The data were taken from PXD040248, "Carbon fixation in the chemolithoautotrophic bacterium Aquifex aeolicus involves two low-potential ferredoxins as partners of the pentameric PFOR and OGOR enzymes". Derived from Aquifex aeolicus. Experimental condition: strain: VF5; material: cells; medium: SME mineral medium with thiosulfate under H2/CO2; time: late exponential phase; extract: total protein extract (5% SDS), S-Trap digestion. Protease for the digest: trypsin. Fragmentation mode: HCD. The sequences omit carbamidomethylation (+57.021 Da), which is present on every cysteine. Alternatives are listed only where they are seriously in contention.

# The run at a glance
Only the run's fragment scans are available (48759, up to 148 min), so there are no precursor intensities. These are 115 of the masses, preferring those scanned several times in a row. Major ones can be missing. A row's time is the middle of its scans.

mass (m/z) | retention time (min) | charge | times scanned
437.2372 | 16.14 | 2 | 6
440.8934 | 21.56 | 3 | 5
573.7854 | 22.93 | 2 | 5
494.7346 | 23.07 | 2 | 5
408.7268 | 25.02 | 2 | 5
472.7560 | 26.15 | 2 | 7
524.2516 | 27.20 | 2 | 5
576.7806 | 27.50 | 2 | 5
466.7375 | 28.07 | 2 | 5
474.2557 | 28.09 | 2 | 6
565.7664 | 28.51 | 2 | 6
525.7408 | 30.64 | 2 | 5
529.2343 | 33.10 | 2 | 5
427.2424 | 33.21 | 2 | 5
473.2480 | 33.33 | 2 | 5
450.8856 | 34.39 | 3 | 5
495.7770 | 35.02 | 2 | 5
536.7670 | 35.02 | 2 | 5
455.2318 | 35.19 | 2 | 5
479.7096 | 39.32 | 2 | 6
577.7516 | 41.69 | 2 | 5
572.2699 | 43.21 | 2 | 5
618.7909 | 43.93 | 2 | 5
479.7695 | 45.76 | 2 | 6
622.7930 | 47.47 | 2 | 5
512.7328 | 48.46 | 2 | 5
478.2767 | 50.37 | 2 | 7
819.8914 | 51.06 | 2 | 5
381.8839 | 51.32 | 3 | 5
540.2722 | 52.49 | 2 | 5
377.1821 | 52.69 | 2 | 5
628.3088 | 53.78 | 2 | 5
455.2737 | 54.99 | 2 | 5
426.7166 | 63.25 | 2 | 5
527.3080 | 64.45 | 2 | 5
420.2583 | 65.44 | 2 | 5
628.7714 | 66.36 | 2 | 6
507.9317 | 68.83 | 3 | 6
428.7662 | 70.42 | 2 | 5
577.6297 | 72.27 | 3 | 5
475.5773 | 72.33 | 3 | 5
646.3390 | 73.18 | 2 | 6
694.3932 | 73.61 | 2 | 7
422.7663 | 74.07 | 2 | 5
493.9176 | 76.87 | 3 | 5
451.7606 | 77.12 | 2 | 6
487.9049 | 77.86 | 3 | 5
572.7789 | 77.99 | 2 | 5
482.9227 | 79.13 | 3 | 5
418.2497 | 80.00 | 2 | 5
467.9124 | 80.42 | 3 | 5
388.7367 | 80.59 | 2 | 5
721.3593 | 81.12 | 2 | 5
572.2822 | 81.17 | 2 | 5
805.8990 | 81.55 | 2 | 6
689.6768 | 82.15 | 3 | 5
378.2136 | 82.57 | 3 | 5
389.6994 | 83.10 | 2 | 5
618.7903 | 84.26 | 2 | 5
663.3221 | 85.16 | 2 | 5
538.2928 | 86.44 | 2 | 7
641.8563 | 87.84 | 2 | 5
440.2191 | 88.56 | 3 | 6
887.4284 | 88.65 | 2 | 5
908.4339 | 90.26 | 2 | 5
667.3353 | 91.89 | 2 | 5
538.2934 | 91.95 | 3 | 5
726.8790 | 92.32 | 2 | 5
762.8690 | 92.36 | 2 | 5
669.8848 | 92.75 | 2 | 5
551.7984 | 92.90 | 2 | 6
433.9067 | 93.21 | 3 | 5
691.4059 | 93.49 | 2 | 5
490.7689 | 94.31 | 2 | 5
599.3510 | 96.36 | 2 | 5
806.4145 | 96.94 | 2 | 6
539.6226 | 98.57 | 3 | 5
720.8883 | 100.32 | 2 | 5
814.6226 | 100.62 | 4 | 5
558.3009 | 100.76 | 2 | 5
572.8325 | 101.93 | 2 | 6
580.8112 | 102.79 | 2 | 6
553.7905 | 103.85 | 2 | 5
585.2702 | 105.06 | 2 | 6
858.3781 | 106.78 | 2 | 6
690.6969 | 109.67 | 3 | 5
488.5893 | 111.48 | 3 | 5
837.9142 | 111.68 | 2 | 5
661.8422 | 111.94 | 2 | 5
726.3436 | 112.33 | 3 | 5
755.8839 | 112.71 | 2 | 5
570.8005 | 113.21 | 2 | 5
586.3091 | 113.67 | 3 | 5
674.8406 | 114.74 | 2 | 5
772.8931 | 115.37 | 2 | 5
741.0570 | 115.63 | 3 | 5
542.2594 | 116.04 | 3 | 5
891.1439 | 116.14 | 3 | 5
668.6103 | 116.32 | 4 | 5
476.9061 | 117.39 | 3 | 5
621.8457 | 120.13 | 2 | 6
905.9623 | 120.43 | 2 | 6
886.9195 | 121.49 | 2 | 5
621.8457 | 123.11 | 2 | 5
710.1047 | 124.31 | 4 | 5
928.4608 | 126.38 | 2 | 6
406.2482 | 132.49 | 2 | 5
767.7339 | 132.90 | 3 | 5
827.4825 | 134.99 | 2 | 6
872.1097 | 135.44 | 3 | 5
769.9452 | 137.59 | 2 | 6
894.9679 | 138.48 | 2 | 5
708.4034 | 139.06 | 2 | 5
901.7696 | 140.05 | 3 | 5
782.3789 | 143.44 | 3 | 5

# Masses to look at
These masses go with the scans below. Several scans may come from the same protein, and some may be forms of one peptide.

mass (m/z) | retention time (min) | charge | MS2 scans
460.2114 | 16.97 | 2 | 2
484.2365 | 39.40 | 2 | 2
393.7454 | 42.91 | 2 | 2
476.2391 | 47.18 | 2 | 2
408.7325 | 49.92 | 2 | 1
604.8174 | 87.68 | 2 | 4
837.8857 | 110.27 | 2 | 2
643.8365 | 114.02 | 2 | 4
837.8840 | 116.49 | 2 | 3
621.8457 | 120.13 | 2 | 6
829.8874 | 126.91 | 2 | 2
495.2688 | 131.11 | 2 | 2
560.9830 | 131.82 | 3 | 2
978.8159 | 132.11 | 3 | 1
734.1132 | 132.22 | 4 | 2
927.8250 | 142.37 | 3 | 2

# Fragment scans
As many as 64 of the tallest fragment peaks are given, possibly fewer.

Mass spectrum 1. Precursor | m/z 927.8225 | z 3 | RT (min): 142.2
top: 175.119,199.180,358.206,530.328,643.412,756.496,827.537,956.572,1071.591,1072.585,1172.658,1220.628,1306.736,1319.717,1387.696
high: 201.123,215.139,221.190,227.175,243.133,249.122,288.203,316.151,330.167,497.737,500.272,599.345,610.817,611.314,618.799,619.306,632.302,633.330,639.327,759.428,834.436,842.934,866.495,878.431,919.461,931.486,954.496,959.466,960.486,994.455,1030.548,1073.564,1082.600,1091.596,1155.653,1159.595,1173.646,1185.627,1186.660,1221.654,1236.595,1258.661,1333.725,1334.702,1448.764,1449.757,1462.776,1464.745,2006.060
Ions assigned:
y1: 175.119
y2: 288.203
y4: 530.328
y5: 643.412
y6: 756.496
y7: 827.537
y8: 956.572
y9: 1071.591
y10: 1172.658
y11: 1319.717
y12: 1448.764
y23 2+: 1334.702
b2: 227.175
b10: 1091.596
b11: 1220.628
b11 2+: 610.817
b12: 1333.725
b13: 1462.776
b10-H2O: 1073.564
a2: 199.180
int EI-CO: 215.139
int EI: 243.133
int FT: 249.122
int PLHGFS: 639.327
b11 2+ isotope: 611.314
y9 isotope: 1072.585
y12 isotope: 1449.757
Best hit: LIPLHGFSPEEIEFTDEAILEIIR
How sure: highly likely
Runners-up: none found
Source protein: Lon protease (lon, O66605)

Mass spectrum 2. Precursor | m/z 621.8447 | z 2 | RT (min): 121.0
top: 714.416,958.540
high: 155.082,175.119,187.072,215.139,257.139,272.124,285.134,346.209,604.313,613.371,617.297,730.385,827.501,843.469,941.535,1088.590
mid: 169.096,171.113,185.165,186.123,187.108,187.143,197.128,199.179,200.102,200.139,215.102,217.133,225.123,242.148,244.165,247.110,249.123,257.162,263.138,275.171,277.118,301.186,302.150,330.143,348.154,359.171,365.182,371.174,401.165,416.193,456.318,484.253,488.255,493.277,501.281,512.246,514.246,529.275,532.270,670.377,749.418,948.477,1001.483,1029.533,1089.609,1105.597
Ions assigned:
y1: 175.119
y5: 613.371
y6: 714.416
y7: 827.501
y8: 941.535
b2: 155.082
b3: 302.150
b4: 416.193
b5: 529.275
y2-NH3: 257.162
b5-NH3: 512.246
a5: 501.281
int PFN: 359.171
Best hit: GPFNITPELVR
How sure: almost certain
Runners-up: none found
Source protein: Lon protease (lon, O66605)

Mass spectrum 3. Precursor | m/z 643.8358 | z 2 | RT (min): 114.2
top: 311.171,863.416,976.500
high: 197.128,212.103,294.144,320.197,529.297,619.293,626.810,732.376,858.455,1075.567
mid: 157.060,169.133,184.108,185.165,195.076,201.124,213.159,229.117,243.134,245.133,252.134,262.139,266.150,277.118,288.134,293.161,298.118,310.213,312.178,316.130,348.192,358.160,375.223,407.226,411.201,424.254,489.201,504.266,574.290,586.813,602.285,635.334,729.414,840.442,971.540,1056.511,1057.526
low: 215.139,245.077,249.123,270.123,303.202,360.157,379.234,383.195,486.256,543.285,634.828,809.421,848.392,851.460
Ions assigned:
y2: 262.139
y3: 375.223
y4: 504.266
y5: 619.293
y6: 732.376
y7: 863.416
y8: 976.500
y9: 1075.567
y10 2+: 586.813
b2: 212.103
b3: 311.171
b4: 424.254
y4-H2O: 486.256
b2-NH3: 195.076
b3-H2O: 293.161
b3-NH3: 294.144
b4-NH3: 407.226
a2: 184.108
parent-H2O 2+: 634.828
int PV-CO: 169.133
int VI-CO: 185.165
int PV: 197.128
int LD-CO: 201.124
int VI: 213.159
int EI-CO: 215.139
int LD: 229.117
int EI: 243.134
int DE: 245.077
int IM: 245.133
int PVI: 310.213
int LDE: 358.160
int MLD: 360.157
int MLDE: 489.201
Best hit: NPVIMLDEIDK
How sure: almost certain
Runners-up: none found
Source protein: Lon protease (lon, O66605)

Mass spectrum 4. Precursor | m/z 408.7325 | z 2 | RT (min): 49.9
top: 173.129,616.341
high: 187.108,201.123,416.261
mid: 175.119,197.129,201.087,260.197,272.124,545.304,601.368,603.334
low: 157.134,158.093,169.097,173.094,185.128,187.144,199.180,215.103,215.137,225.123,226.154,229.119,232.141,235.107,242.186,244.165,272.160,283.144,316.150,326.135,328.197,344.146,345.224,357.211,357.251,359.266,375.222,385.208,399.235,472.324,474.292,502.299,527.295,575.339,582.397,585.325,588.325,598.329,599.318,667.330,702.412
Ions assigned:
y1: 175.119
y2: 232.141
y3: 345.224
y4: 416.261
y5: 545.304
y6: 616.341
b2: 201.123
b3: 272.160
b6: 585.325
y1-NH3: 158.093
y3-NH3: 328.197
y4-NH3: 399.235
y5-H2O: 527.295
y6-H2O: 598.329
y6-NH3: 599.318
a2: 173.129
a3: 244.165
int IA-CO: 157.134
int AE-CO: 173.094
int IA: 185.128
int AE: 201.087
int AEA: 272.124
int IAEA: 385.208
Best hit: SIAEALGR
How sure: almost certain
Runners-up: none found
Source protein: Lon protease (lon, O66605)
Probably co-isolated: DVEVDIK, charge 2, m/z 409.22; its peaks: b2 215.103, y2 260.197, b3 344.146, y3 375.222, y4 474.292, y5 603.334

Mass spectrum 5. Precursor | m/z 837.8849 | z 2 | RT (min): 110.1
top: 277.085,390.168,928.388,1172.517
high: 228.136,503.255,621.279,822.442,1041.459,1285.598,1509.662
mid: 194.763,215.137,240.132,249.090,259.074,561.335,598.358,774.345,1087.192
Ions assigned:
y5: 621.279
y8: 928.388
y9: 1041.459
y10: 1172.517
y11: 1285.598
b2: 277.085
b3: 390.168
b4: 503.255
b2-H2O: 259.074
a2: 249.090
Best hit: M[Oxidation]ELIMLSGYSEEEK
How sure: highly likely
Runners-up: none found
Source protein: Lon protease (lon, O66605)

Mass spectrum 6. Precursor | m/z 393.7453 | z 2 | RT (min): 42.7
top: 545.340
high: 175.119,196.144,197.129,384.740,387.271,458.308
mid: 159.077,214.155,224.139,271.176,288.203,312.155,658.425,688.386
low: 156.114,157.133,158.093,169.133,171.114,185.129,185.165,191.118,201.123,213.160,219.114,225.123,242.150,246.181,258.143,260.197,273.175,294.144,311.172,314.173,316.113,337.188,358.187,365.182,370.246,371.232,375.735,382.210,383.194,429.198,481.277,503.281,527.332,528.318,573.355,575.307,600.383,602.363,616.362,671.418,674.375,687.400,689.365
Ions assigned:
y1: 175.119
y2: 288.203
y3: 387.271
y4: 458.308
y5: 545.340
y5 2+: 273.175
y6: 658.425
b2: 242.150
y1-NH3: 158.093
y2-NH3: 271.176
y3-NH3: 370.246
y5-H2O: 527.332
y5-NH3: 528.318
b2-H2O: 224.139
b2-NH3: 225.123
b3-H2O: 311.172
b3-NH3: 312.155
b4-H2O: 382.210
b4-NH3: 383.194
b5-H2O: 481.277
a2: 214.155
parent-H2O 2+: 384.740
int SA: 159.077
int AV: 171.114
int VL-CO: 185.165
int IS: 201.123
int VL: 213.160
int SAV: 258.143
Best hit: QISAVLR
How sure: almost certain
Runners-up: none found
Source protein: Lon protease (lon, O66605)

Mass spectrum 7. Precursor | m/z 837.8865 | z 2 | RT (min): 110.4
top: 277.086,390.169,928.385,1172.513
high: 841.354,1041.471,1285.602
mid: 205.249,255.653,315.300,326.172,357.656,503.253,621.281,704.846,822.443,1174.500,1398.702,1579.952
The same precursor as scan 5 and at about the same time. The peaks in common include that scan's b2, b3, b4, y5, y8, y9, y10 and y11.
Ions assigned:
y5: 621.281
y7: 841.354
y8: 928.385
y9: 1041.471
y10: 1172.513
y11: 1285.602
y12: 1398.702
b2: 277.086
b3: 390.169
b4: 503.253
b3-CH4SO: 326.172
Best hit: M[Oxidation]ELIMLSGYSEEEK
How sure: almost certain
Runners-up: none found
Source protein: Lon protease (lon, O66605)

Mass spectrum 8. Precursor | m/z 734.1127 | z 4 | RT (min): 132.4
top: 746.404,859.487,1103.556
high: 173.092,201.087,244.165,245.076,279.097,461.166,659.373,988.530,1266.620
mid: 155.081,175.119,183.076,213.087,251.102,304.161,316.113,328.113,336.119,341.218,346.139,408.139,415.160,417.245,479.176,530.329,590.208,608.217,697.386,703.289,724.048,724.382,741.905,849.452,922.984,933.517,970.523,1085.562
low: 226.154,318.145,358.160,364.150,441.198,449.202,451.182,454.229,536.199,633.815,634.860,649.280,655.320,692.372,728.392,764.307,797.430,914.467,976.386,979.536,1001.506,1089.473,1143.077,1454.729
Ions assigned:
y2: 244.165
y7: 697.386
y9: 933.517
y12 2+: 634.860
y13 2+: 692.372
y14 2+: 741.905
y16 2+: 849.452
y17 2+: 922.984
y18 2+: 979.536
y20 2+: 1085.562
y20 3+: 724.048
y21 2+: 1143.077
b2: 201.087
b3: 316.113
b4: 479.176
b5: 536.199
b6: 649.280
b7: 764.307
b9: 976.386
b10: 1089.473
y2-H2O: 226.154
y15-NH3 2+: 797.430
y17-NH3 2+: 914.467
y18-H2O 2+: 970.523
b2-H2O: 183.076
b4-H2O: 461.166
a2: 173.092
a4: 451.182
int DPD: 328.113
int DYG: 336.119
int EDY: 408.139
int IDPD: 441.198
int DYGI: 449.202
int PEGAV: 454.229
y20 3+ isotope: 724.382
Best hit: AEDYGIDPDIFSQVDVHVHVPEGAVPK
How sure: almost certain
Runners-up: none found
Source protein: Lon protease (lon, O66605)

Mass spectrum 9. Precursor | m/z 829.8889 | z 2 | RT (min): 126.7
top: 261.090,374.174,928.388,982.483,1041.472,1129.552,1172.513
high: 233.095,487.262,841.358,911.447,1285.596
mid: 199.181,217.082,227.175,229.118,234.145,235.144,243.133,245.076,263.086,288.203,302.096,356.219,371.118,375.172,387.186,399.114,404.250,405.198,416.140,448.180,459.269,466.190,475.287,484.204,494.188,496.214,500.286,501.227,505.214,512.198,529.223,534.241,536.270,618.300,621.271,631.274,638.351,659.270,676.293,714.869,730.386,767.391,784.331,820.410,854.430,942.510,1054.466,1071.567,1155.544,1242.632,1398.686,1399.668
Against scan 5, this peptide measures about 15.99 Da lighter. Recurring here: scan 5's y5, y8, y9, y10 and y11. Moved by the same mass: scan 5's b2 to 261.090, b3 to 374.174, b4 to 487.262.
Ions assigned:
y3: 405.198
y4: 534.241
y5: 621.271
y6: 784.331
y7: 841.358
y8: 928.388
y9: 1041.472
y10: 1172.513
y11: 1285.596
y12: 1398.686
b2: 261.090
b3: 374.174
b4: 487.262
b5: 618.300
y3-H2O: 387.186
a2: 233.095
int LI-CO: 199.181
int SE: 217.082
int LI: 227.175
int EL: 243.133
int ELI: 356.219
Best hit: MELIMLSGYSEEEK
How sure: almost certain
Runners-up: none found
Source protein: Lon protease (lon, O66605)

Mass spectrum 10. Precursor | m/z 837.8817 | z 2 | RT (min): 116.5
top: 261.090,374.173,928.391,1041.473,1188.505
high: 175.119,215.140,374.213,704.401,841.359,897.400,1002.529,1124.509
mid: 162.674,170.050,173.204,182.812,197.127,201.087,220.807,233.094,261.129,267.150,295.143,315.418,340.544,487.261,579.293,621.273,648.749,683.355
The same precursor as scan 5, but 6 min later. A modification may sit on another residue here, which would move the fragments between the two sites. Recurring here: that scan's y5, y8 and y9.
Ions assigned:
y5: 621.273
y7: 841.359
y8: 928.391
y9: 1041.473
y10: 1188.505
b2: 261.090
b3: 374.173
b4: 487.261
y10-CH4SO: 1124.509
a2: 233.094
int IM[Oxidation]: 261.129
int LIM[Oxidation]: 374.213
Best hit: MELIM[Oxidation]LSGYSEEEK
How sure: almost certain
Runners-up: none found
Source protein: Lon protease (lon, O66605)

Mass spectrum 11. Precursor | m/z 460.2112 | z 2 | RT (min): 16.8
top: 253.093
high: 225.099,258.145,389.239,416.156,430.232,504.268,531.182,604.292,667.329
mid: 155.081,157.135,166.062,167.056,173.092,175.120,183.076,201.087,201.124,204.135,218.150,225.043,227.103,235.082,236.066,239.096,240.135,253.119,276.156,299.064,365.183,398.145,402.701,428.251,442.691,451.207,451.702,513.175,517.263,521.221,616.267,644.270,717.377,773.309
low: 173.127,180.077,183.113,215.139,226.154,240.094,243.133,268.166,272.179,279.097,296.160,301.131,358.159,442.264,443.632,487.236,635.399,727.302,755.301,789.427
Ions assigned:
y2: 276.156
y3: 389.239
y4: 504.268
y5: 667.329
y6 2+: 402.701
b2: 253.093
b3: 416.156
b4: 531.182
b5: 644.270
b6: 773.309
y2-H2O: 258.145
y4-NH3: 487.236
b2-H2O: 235.082
b3-H2O: 398.145
b4-H2O: 513.175
b6-H2O: 755.301
a2: 225.099
parent-H2O 2+: 451.207
parent-NH3 2+: 451.702
int LE-CO: 215.139
int LE: 243.133
int YD: 279.097
int HY: 301.131
int DLE: 358.159
int YDLE: 521.221
Best hit: DHYDLEK
How sure: almost certain
Runners-up: none found
Source protein: Lon protease (lon, O66605)
Probably co-isolated: EALSSPEGK, charge 2, m/z 459.23; its peaks: b2 201.087, y2 204.135, y4 430.232, y5 517.263, y6 604.292, y7 717.377

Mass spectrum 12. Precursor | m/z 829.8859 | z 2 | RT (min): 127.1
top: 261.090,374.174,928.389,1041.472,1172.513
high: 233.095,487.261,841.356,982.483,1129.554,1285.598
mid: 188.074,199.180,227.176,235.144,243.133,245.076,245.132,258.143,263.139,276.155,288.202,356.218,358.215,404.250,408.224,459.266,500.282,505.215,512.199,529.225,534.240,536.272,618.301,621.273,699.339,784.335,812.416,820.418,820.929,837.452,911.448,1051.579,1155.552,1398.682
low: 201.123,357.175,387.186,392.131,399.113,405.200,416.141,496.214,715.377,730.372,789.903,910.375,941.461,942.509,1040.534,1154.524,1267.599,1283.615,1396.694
Same precursor as scan 9 and at about the same time. The peaks in common include that scan's y5, y6, y7, y8, y9, y10, y11 and y12.
Ions assigned:
y2: 276.155
y3: 405.200
y4: 534.240
y5: 621.273
y6: 784.335
y7: 841.356
y8: 928.389
y9: 1041.472
y10: 1172.513
y11: 1285.598
y12: 1398.682
b2: 261.090
b3: 374.174
b4: 487.261
b5: 618.301
y2-H2O: 258.143
y3-H2O: 387.186
y8-H2O: 910.375
a2: 233.095
a4: 459.266
int LI-CO: 199.180
int LS: 201.123
int LI: 227.176
int EL: 243.133
int IM: 245.132
int ELI: 356.218
int LIM: 358.215
Best hit: MELIMLSGYSEEEK
How sure: almost certain
Runners-up: none found
Source protein: Lon protease (lon, O66605)

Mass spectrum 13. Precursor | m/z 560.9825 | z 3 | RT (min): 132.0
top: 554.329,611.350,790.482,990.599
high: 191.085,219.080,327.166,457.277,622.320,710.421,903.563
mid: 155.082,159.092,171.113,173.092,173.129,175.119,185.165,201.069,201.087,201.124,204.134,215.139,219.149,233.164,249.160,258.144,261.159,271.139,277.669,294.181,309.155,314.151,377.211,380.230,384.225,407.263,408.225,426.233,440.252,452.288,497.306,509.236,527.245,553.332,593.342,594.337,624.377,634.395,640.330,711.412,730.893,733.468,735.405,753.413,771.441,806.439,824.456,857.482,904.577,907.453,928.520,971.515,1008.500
Ions assigned:
y2: 204.134
y5: 457.277
y6: 554.329
y6 2+: 277.669
y7: 611.350
y8: 710.421
y9: 857.482
y10: 928.520
b2: 201.087
b5: 527.245
b6: 640.330
b7: 753.413
b8: 824.456
b9: 971.515
y5-NH3: 440.252
b5-H2O: 509.236
b6-H2O: 622.320
b7-H2O: 735.405
b8-H2O: 806.439
a2: 173.092
int GPPG: 309.155
int PTQ: 327.166
int PPGVG: 408.225
int PTQIL: 553.332
Best hit: EAPTQILAFVGPPGVGK
How sure: almost certain
Runners-up: none found
Source protein: Lon protease (lon, O66605)

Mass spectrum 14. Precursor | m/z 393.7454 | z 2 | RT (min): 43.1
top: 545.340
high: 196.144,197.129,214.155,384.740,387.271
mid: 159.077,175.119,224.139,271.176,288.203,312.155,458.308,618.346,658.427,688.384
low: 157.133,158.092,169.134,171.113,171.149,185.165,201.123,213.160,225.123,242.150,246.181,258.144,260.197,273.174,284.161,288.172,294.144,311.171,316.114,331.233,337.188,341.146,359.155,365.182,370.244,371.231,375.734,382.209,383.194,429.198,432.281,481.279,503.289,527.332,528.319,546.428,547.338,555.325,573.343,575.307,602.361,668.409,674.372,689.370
Same precursor as scan 6 and at about the same time. Shared peaks include that scan's b2, y1, y2, y3, y4, y5, y5 2+ and y6.
Ions assigned:
y1: 175.119
y2: 288.203
y3: 387.271
y4: 458.308
y5: 545.340
y5 2+: 273.174
y6: 658.427
b2: 242.150
y1-NH3: 158.092
y2-NH3: 271.176
y3-NH3: 370.244
y5-H2O: 527.332
y5-NH3: 528.319
b2-H2O: 224.139
b2-NH3: 225.123
b3-H2O: 311.171
b3-NH3: 312.155
b4-H2O: 382.209
b4-NH3: 383.194
b5-H2O: 481.279
a2: 214.155
parent-H2O 2+: 384.740
int SA: 159.077
int AV: 171.113
int VL-CO: 185.165
int IS: 201.123
int VL: 213.160
int SAV: 258.144
int ISAV: 371.231
Best hit: QISAVLR
How sure: almost certain
Runners-up: none found
Source protein: Lon protease (lon, O66605)

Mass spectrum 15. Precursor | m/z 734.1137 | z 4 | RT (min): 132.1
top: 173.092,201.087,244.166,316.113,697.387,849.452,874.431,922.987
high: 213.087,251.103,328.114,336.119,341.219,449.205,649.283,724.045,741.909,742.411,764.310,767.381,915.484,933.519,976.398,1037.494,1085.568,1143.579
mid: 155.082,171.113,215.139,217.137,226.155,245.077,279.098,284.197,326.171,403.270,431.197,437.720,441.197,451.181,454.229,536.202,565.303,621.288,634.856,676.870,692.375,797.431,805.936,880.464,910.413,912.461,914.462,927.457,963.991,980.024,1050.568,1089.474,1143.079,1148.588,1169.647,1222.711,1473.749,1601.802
Same precursor as scan 8 and at about the same time. Recurring here: scan 8's y12 2+, y13 2+, y14 2+, y16 2+, y17 2+, y20 2+, y20 3+ and y21 2+.
Ions assigned:
y2: 244.166
y7: 697.387
y9: 933.519
y11: 1169.647
y12 2+: 634.856
y13 2+: 692.375
y14 2+: 741.909
y15 2+: 805.936
y16 2+: 849.452
y17 2+: 922.987
y20 2+: 1085.568
y20 3+: 724.045
y21 2+: 1143.079
b2: 201.087
b3: 316.113
b5: 536.202
b6: 649.283
b7: 764.310
b9: 976.398
b10: 1089.474
y2-H2O: 226.155
y15-NH3 2+: 797.431
y17-NH3 2+: 914.462
a2: 173.092
a6: 621.288
int GI: 171.113
int DP: 213.087
int ED: 245.077
int DY-CO: 251.103
int DY: 279.098
int IDP: 326.171
int DPD: 328.114
int DYG: 336.119
int IDPD: 441.197
int DYGI: 449.205
int PEGAV: 454.229
y14 2+ isotope: 742.411
y21 2+ isotope: 1143.579
Best hit: AEDYGIDPDIFSQVDVHVHVPEGAVPK
How sure: almost certain
Runners-up: none found
Source protein: Lon protease (lon, O66605)

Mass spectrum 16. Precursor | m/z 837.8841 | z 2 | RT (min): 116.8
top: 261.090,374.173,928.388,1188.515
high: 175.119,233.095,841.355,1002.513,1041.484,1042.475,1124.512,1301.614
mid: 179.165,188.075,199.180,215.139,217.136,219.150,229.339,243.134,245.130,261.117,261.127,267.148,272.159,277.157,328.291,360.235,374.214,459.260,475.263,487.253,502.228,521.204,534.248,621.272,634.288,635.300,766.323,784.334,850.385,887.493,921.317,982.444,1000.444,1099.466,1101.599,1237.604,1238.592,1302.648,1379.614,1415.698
The same precursor as scan 7, but 6 min later. A modification may sit on another residue here, which would move the fragments between the two sites. Recurring here: scan 7's y5, y7, y8 and y9.
Ions assigned:
y4: 534.248
y5: 621.272
y6: 784.334
y7: 841.355
y8: 928.388
y9: 1041.484
y10: 1188.515
y11: 1301.614
b2: 261.090
b3: 374.173
b4: 487.253
b5: 634.288
y6-H2O: 766.323
y10-CH4SO: 1124.512
a2: 233.095
a4: 459.260
int EL-CO: 215.139
int EL: 243.134
int IM[Oxidation]: 261.127
Best hit: MELIM[Oxidation]LSGYSEEEK
How sure: almost certain
Runners-up: none found
Source protein: Lon protease (lon, O66605)

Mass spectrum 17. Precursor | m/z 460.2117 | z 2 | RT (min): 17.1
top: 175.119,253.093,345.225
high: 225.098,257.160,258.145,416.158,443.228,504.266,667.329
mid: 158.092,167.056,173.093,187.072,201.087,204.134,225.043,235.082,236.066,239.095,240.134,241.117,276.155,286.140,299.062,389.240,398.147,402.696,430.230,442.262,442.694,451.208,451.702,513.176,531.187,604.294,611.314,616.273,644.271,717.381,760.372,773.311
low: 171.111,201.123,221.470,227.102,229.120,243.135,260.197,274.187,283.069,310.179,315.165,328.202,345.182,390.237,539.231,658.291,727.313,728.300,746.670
The same precursor as scan 11 and at about the same time. Shared peaks include that scan's b4, b5, b6, y2, y3, y4, y5 and y6 2+.
Ions assigned:
y2: 276.155
y3: 389.240
y4: 504.266
y5: 667.329
y6 2+: 402.696
b2: 253.093
b3: 416.158
b4: 531.187
b5: 644.271
b6: 773.311
y2-H2O: 258.145
b2-H2O: 235.082
b3-H2O: 398.147
b4-H2O: 513.176
a2: 225.098
a5: 616.273
parent-H2O 2+: 451.208
parent-NH3 2+: 451.702
int DL-CO: 201.123
int DL: 229.120
int LE: 243.135
Best hit: DHYDLEK
How sure: almost certain
Runners-up: none found
Source protein: Lon protease (lon, O66605)

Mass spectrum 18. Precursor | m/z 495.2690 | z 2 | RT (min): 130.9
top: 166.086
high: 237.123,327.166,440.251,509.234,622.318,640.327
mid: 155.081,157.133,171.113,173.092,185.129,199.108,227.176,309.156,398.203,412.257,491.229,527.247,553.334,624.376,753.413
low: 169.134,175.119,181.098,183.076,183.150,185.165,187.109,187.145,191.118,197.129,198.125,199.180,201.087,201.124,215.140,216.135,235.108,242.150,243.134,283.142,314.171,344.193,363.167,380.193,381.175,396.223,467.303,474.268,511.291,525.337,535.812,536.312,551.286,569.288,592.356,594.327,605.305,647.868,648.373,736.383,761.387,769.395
Against scan 13, the neutral mass is about 691.40 Da lighter. Recurring here: scan 13's b2, b5, b6 and b7. Shifted by that mass: that scan's y10 to 237.123 (y2 here).
Ions assigned:
y1: 166.086
y2: 237.123
b2: 201.087
b5: 527.247
b6: 640.327
b7: 753.413
b2-H2O: 183.076
b4-H2O: 381.175
b5-H2O: 509.234
b6-H2O: 622.318
b7-NH3: 736.383
a2: 173.092
int LA-CO: 157.133
int PT-CO: 171.113
int PT-H2O: 181.098
int LA: 185.129
int PT: 199.108
int IL-CO: 199.180
int IL: 227.176
int QI: 242.150
int PTQ-H2O: 309.156
int PTQ: 327.166
int APTQ: 398.203
int PTQI: 440.251
int PTQIL: 553.334
Best hit: EAPTQILAF
How sure: almost certain
Runners-up: none found
Source protein: Lon protease (lon, O66605)

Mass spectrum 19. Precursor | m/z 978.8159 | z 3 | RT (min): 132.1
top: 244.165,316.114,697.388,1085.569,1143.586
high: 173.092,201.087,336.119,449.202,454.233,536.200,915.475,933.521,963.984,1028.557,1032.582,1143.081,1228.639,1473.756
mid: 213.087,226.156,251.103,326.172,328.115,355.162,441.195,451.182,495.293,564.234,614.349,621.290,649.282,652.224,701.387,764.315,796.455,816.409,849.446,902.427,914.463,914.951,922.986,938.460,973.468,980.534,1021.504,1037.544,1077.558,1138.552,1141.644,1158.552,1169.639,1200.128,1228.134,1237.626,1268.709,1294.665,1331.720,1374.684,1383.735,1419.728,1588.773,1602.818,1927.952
Ions assigned:
y2: 244.165
y7: 697.388
y8: 796.455
y9: 933.521
y10: 1032.582
y11: 1169.639
y12: 1268.709
y13: 1383.735
y16 2+: 849.446
y17 2+: 922.986
y20 2+: 1085.569
y21 2+: 1143.081
y23 2+: 1228.134
b2: 201.087
b3: 316.114
b5: 536.200
b6: 649.282
b7: 764.315
y2-H2O: 226.156
b21-H2O 2+: 1158.552
a2: 173.092
a6: 621.290
int DP: 213.087
int IDP: 326.172
int DPD: 328.115
int DYG: 336.119
int PEGA: 355.162
int IDPD: 441.195
int DYGI: 449.202
int PEGAV: 454.233
y21 2+ isotope: 1143.586
y23 2+ isotope: 1228.639
Best hit: AEDYGIDPDIFSQVDVHVHVPEGAVPK at M+1
How sure: almost certain
Runners-up: none found
Source protein: Lon protease (lon, O66605)

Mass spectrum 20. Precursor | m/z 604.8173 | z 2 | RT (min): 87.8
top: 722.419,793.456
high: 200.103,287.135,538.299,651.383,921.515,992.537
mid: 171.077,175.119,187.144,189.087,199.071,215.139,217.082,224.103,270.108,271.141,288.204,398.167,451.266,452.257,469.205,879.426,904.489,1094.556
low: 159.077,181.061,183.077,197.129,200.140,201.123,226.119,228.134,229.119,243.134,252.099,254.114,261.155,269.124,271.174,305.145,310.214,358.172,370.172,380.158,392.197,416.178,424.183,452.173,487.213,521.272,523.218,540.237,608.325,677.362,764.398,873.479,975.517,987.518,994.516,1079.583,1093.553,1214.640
Ions assigned:
y1: 175.119
y2: 288.204
y3: 451.266
y4: 538.299
y5: 651.383
y6: 722.419
y7: 793.456
y8: 921.515
y10: 1079.583
b2: 217.082
b4: 416.178
b5: 487.213
y2-NH3: 271.174
y4-NH3: 521.272
y8-NH3: 904.489
y8-H2O 2+: 452.257
y9-NH3: 975.517
b2-H2O: 199.071
b3-H2O: 270.108
b4-H2O: 398.167
b5-H2O: 469.205
b6-H2O: 540.237
a2: 189.087
int SA: 159.077
int AQ: 200.103
int LS: 201.123
int SAQ-H2O: 269.124
int AQA: 271.141
int SAQ: 287.135
int SAQA: 358.172
Best hit: ESAQAALSYIR
How sure: almost certain
Runners-up: none found
Source protein: Lon protease (lon, O66605)

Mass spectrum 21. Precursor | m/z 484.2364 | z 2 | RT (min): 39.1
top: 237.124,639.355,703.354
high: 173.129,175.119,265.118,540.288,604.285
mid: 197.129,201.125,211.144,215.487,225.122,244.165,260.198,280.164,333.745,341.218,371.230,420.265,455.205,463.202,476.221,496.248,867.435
Ions assigned:
y1: 175.119
y6: 604.285
y7: 703.354
b2: 265.118
y6-CH4SO: 540.288
y7-CH4SO: 639.355
a2: 237.124
Best hit: TYVGAM[Oxidation]PGR
How sure: almost certain
Runners-up: none found
Source protein: Lon protease (lon, O66605)

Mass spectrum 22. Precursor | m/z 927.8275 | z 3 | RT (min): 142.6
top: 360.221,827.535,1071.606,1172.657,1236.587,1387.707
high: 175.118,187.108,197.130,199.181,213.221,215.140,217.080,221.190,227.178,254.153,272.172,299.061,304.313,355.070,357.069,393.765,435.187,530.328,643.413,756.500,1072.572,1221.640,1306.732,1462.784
Same precursor as scan 1 and at about the same time. Recurring here: scan 1's b13, y1, y4, y5, y6, y7, y9 and y10.
Ions assigned:
y1: 175.118
y4: 530.328
y5: 643.413
y6: 756.500
y7: 827.535
y9: 1071.606
y10: 1172.657
b2: 227.178
b13: 1462.784
a2: 199.181
Best hit: LIPLHGFSPEEIEFTDEAILEIIR
How sure: highly likely
Runners-up: none found
Source protein: Lon protease (lon, O66605)

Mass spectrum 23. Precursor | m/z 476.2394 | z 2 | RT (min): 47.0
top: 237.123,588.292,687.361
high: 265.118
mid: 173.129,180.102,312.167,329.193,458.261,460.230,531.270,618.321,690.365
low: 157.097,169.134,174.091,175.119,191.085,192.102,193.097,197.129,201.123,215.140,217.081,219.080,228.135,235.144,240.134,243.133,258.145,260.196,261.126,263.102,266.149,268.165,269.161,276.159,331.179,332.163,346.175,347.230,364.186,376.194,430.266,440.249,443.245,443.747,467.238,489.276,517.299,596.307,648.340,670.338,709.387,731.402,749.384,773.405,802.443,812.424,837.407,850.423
Against scan 21, the neutral mass is about 15.99 Da lighter. Recurring here: that scan's b2 and y1. Moved by the same mass: scan 21's y6 to 588.292, y7 to 687.361.
Ions assigned:
y1: 175.119
y3: 329.193
y4: 460.230
y5: 531.270
y6: 588.292
y7: 687.361
y8: 850.423
b2: 265.118
b3: 364.186
y3-NH3: 312.167
y7-NH3: 670.338
b3-H2O: 346.175
a2: 237.123
parent-H2O 2+: 467.238
int VG: 157.097
int VGA: 228.135
Best hit: TYVGAMPGR
How sure: almost certain
Runners-up: none found
Source protein: Lon protease (lon, O66605)

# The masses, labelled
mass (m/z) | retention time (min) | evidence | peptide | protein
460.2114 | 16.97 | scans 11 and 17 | DHYDLEK | lon
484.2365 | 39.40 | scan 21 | TYVGAM[Oxidation]PGR | lon
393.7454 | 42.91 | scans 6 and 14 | QISAVLR | lon
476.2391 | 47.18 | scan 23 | TYVGAMPGR | lon
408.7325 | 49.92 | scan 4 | SIAEALGR | lon
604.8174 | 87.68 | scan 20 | ESAQAALSYIR | lon
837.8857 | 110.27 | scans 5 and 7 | M[Oxidation]ELIMLSGYSEEEK | lon
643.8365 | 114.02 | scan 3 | NPVIMLDEIDK | lon
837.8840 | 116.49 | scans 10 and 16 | MELIM[Oxidation]LSGYSEEEK | lon
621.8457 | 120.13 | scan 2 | GPFNITPELVR | lon
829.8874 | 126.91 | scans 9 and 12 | MELIMLSGYSEEEK | lon
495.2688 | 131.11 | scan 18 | EAPTQILAF | lon
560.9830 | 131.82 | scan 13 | EAPTQILAFVGPPGVGK | lon
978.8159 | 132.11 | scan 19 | AEDYGIDPDIFSQVDVHVHVPEGAVPK at M+1 | lon
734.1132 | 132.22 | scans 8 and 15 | AEDYGIDPDIFSQVDVHVHVPEGAVPK | lon
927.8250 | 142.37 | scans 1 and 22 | LIPLHGFSPEEIEFTDEAILEIIR | lon

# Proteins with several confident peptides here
- Scans 1, 2, 3, 4, 5, 6, 7, 8, 9, 10, 11, 12, 13, 14, 15, 16, 17, 18, 19, 20, 21, 22 and 23: 12 peptides of Lon protease (lon, O66605). These scans cover residues 335-341, 360-376, 382-389, 411-419, 431-441, 500-513, 525-548, 562-568, 580-590, 649-659 and 662-688 of its 795 residues.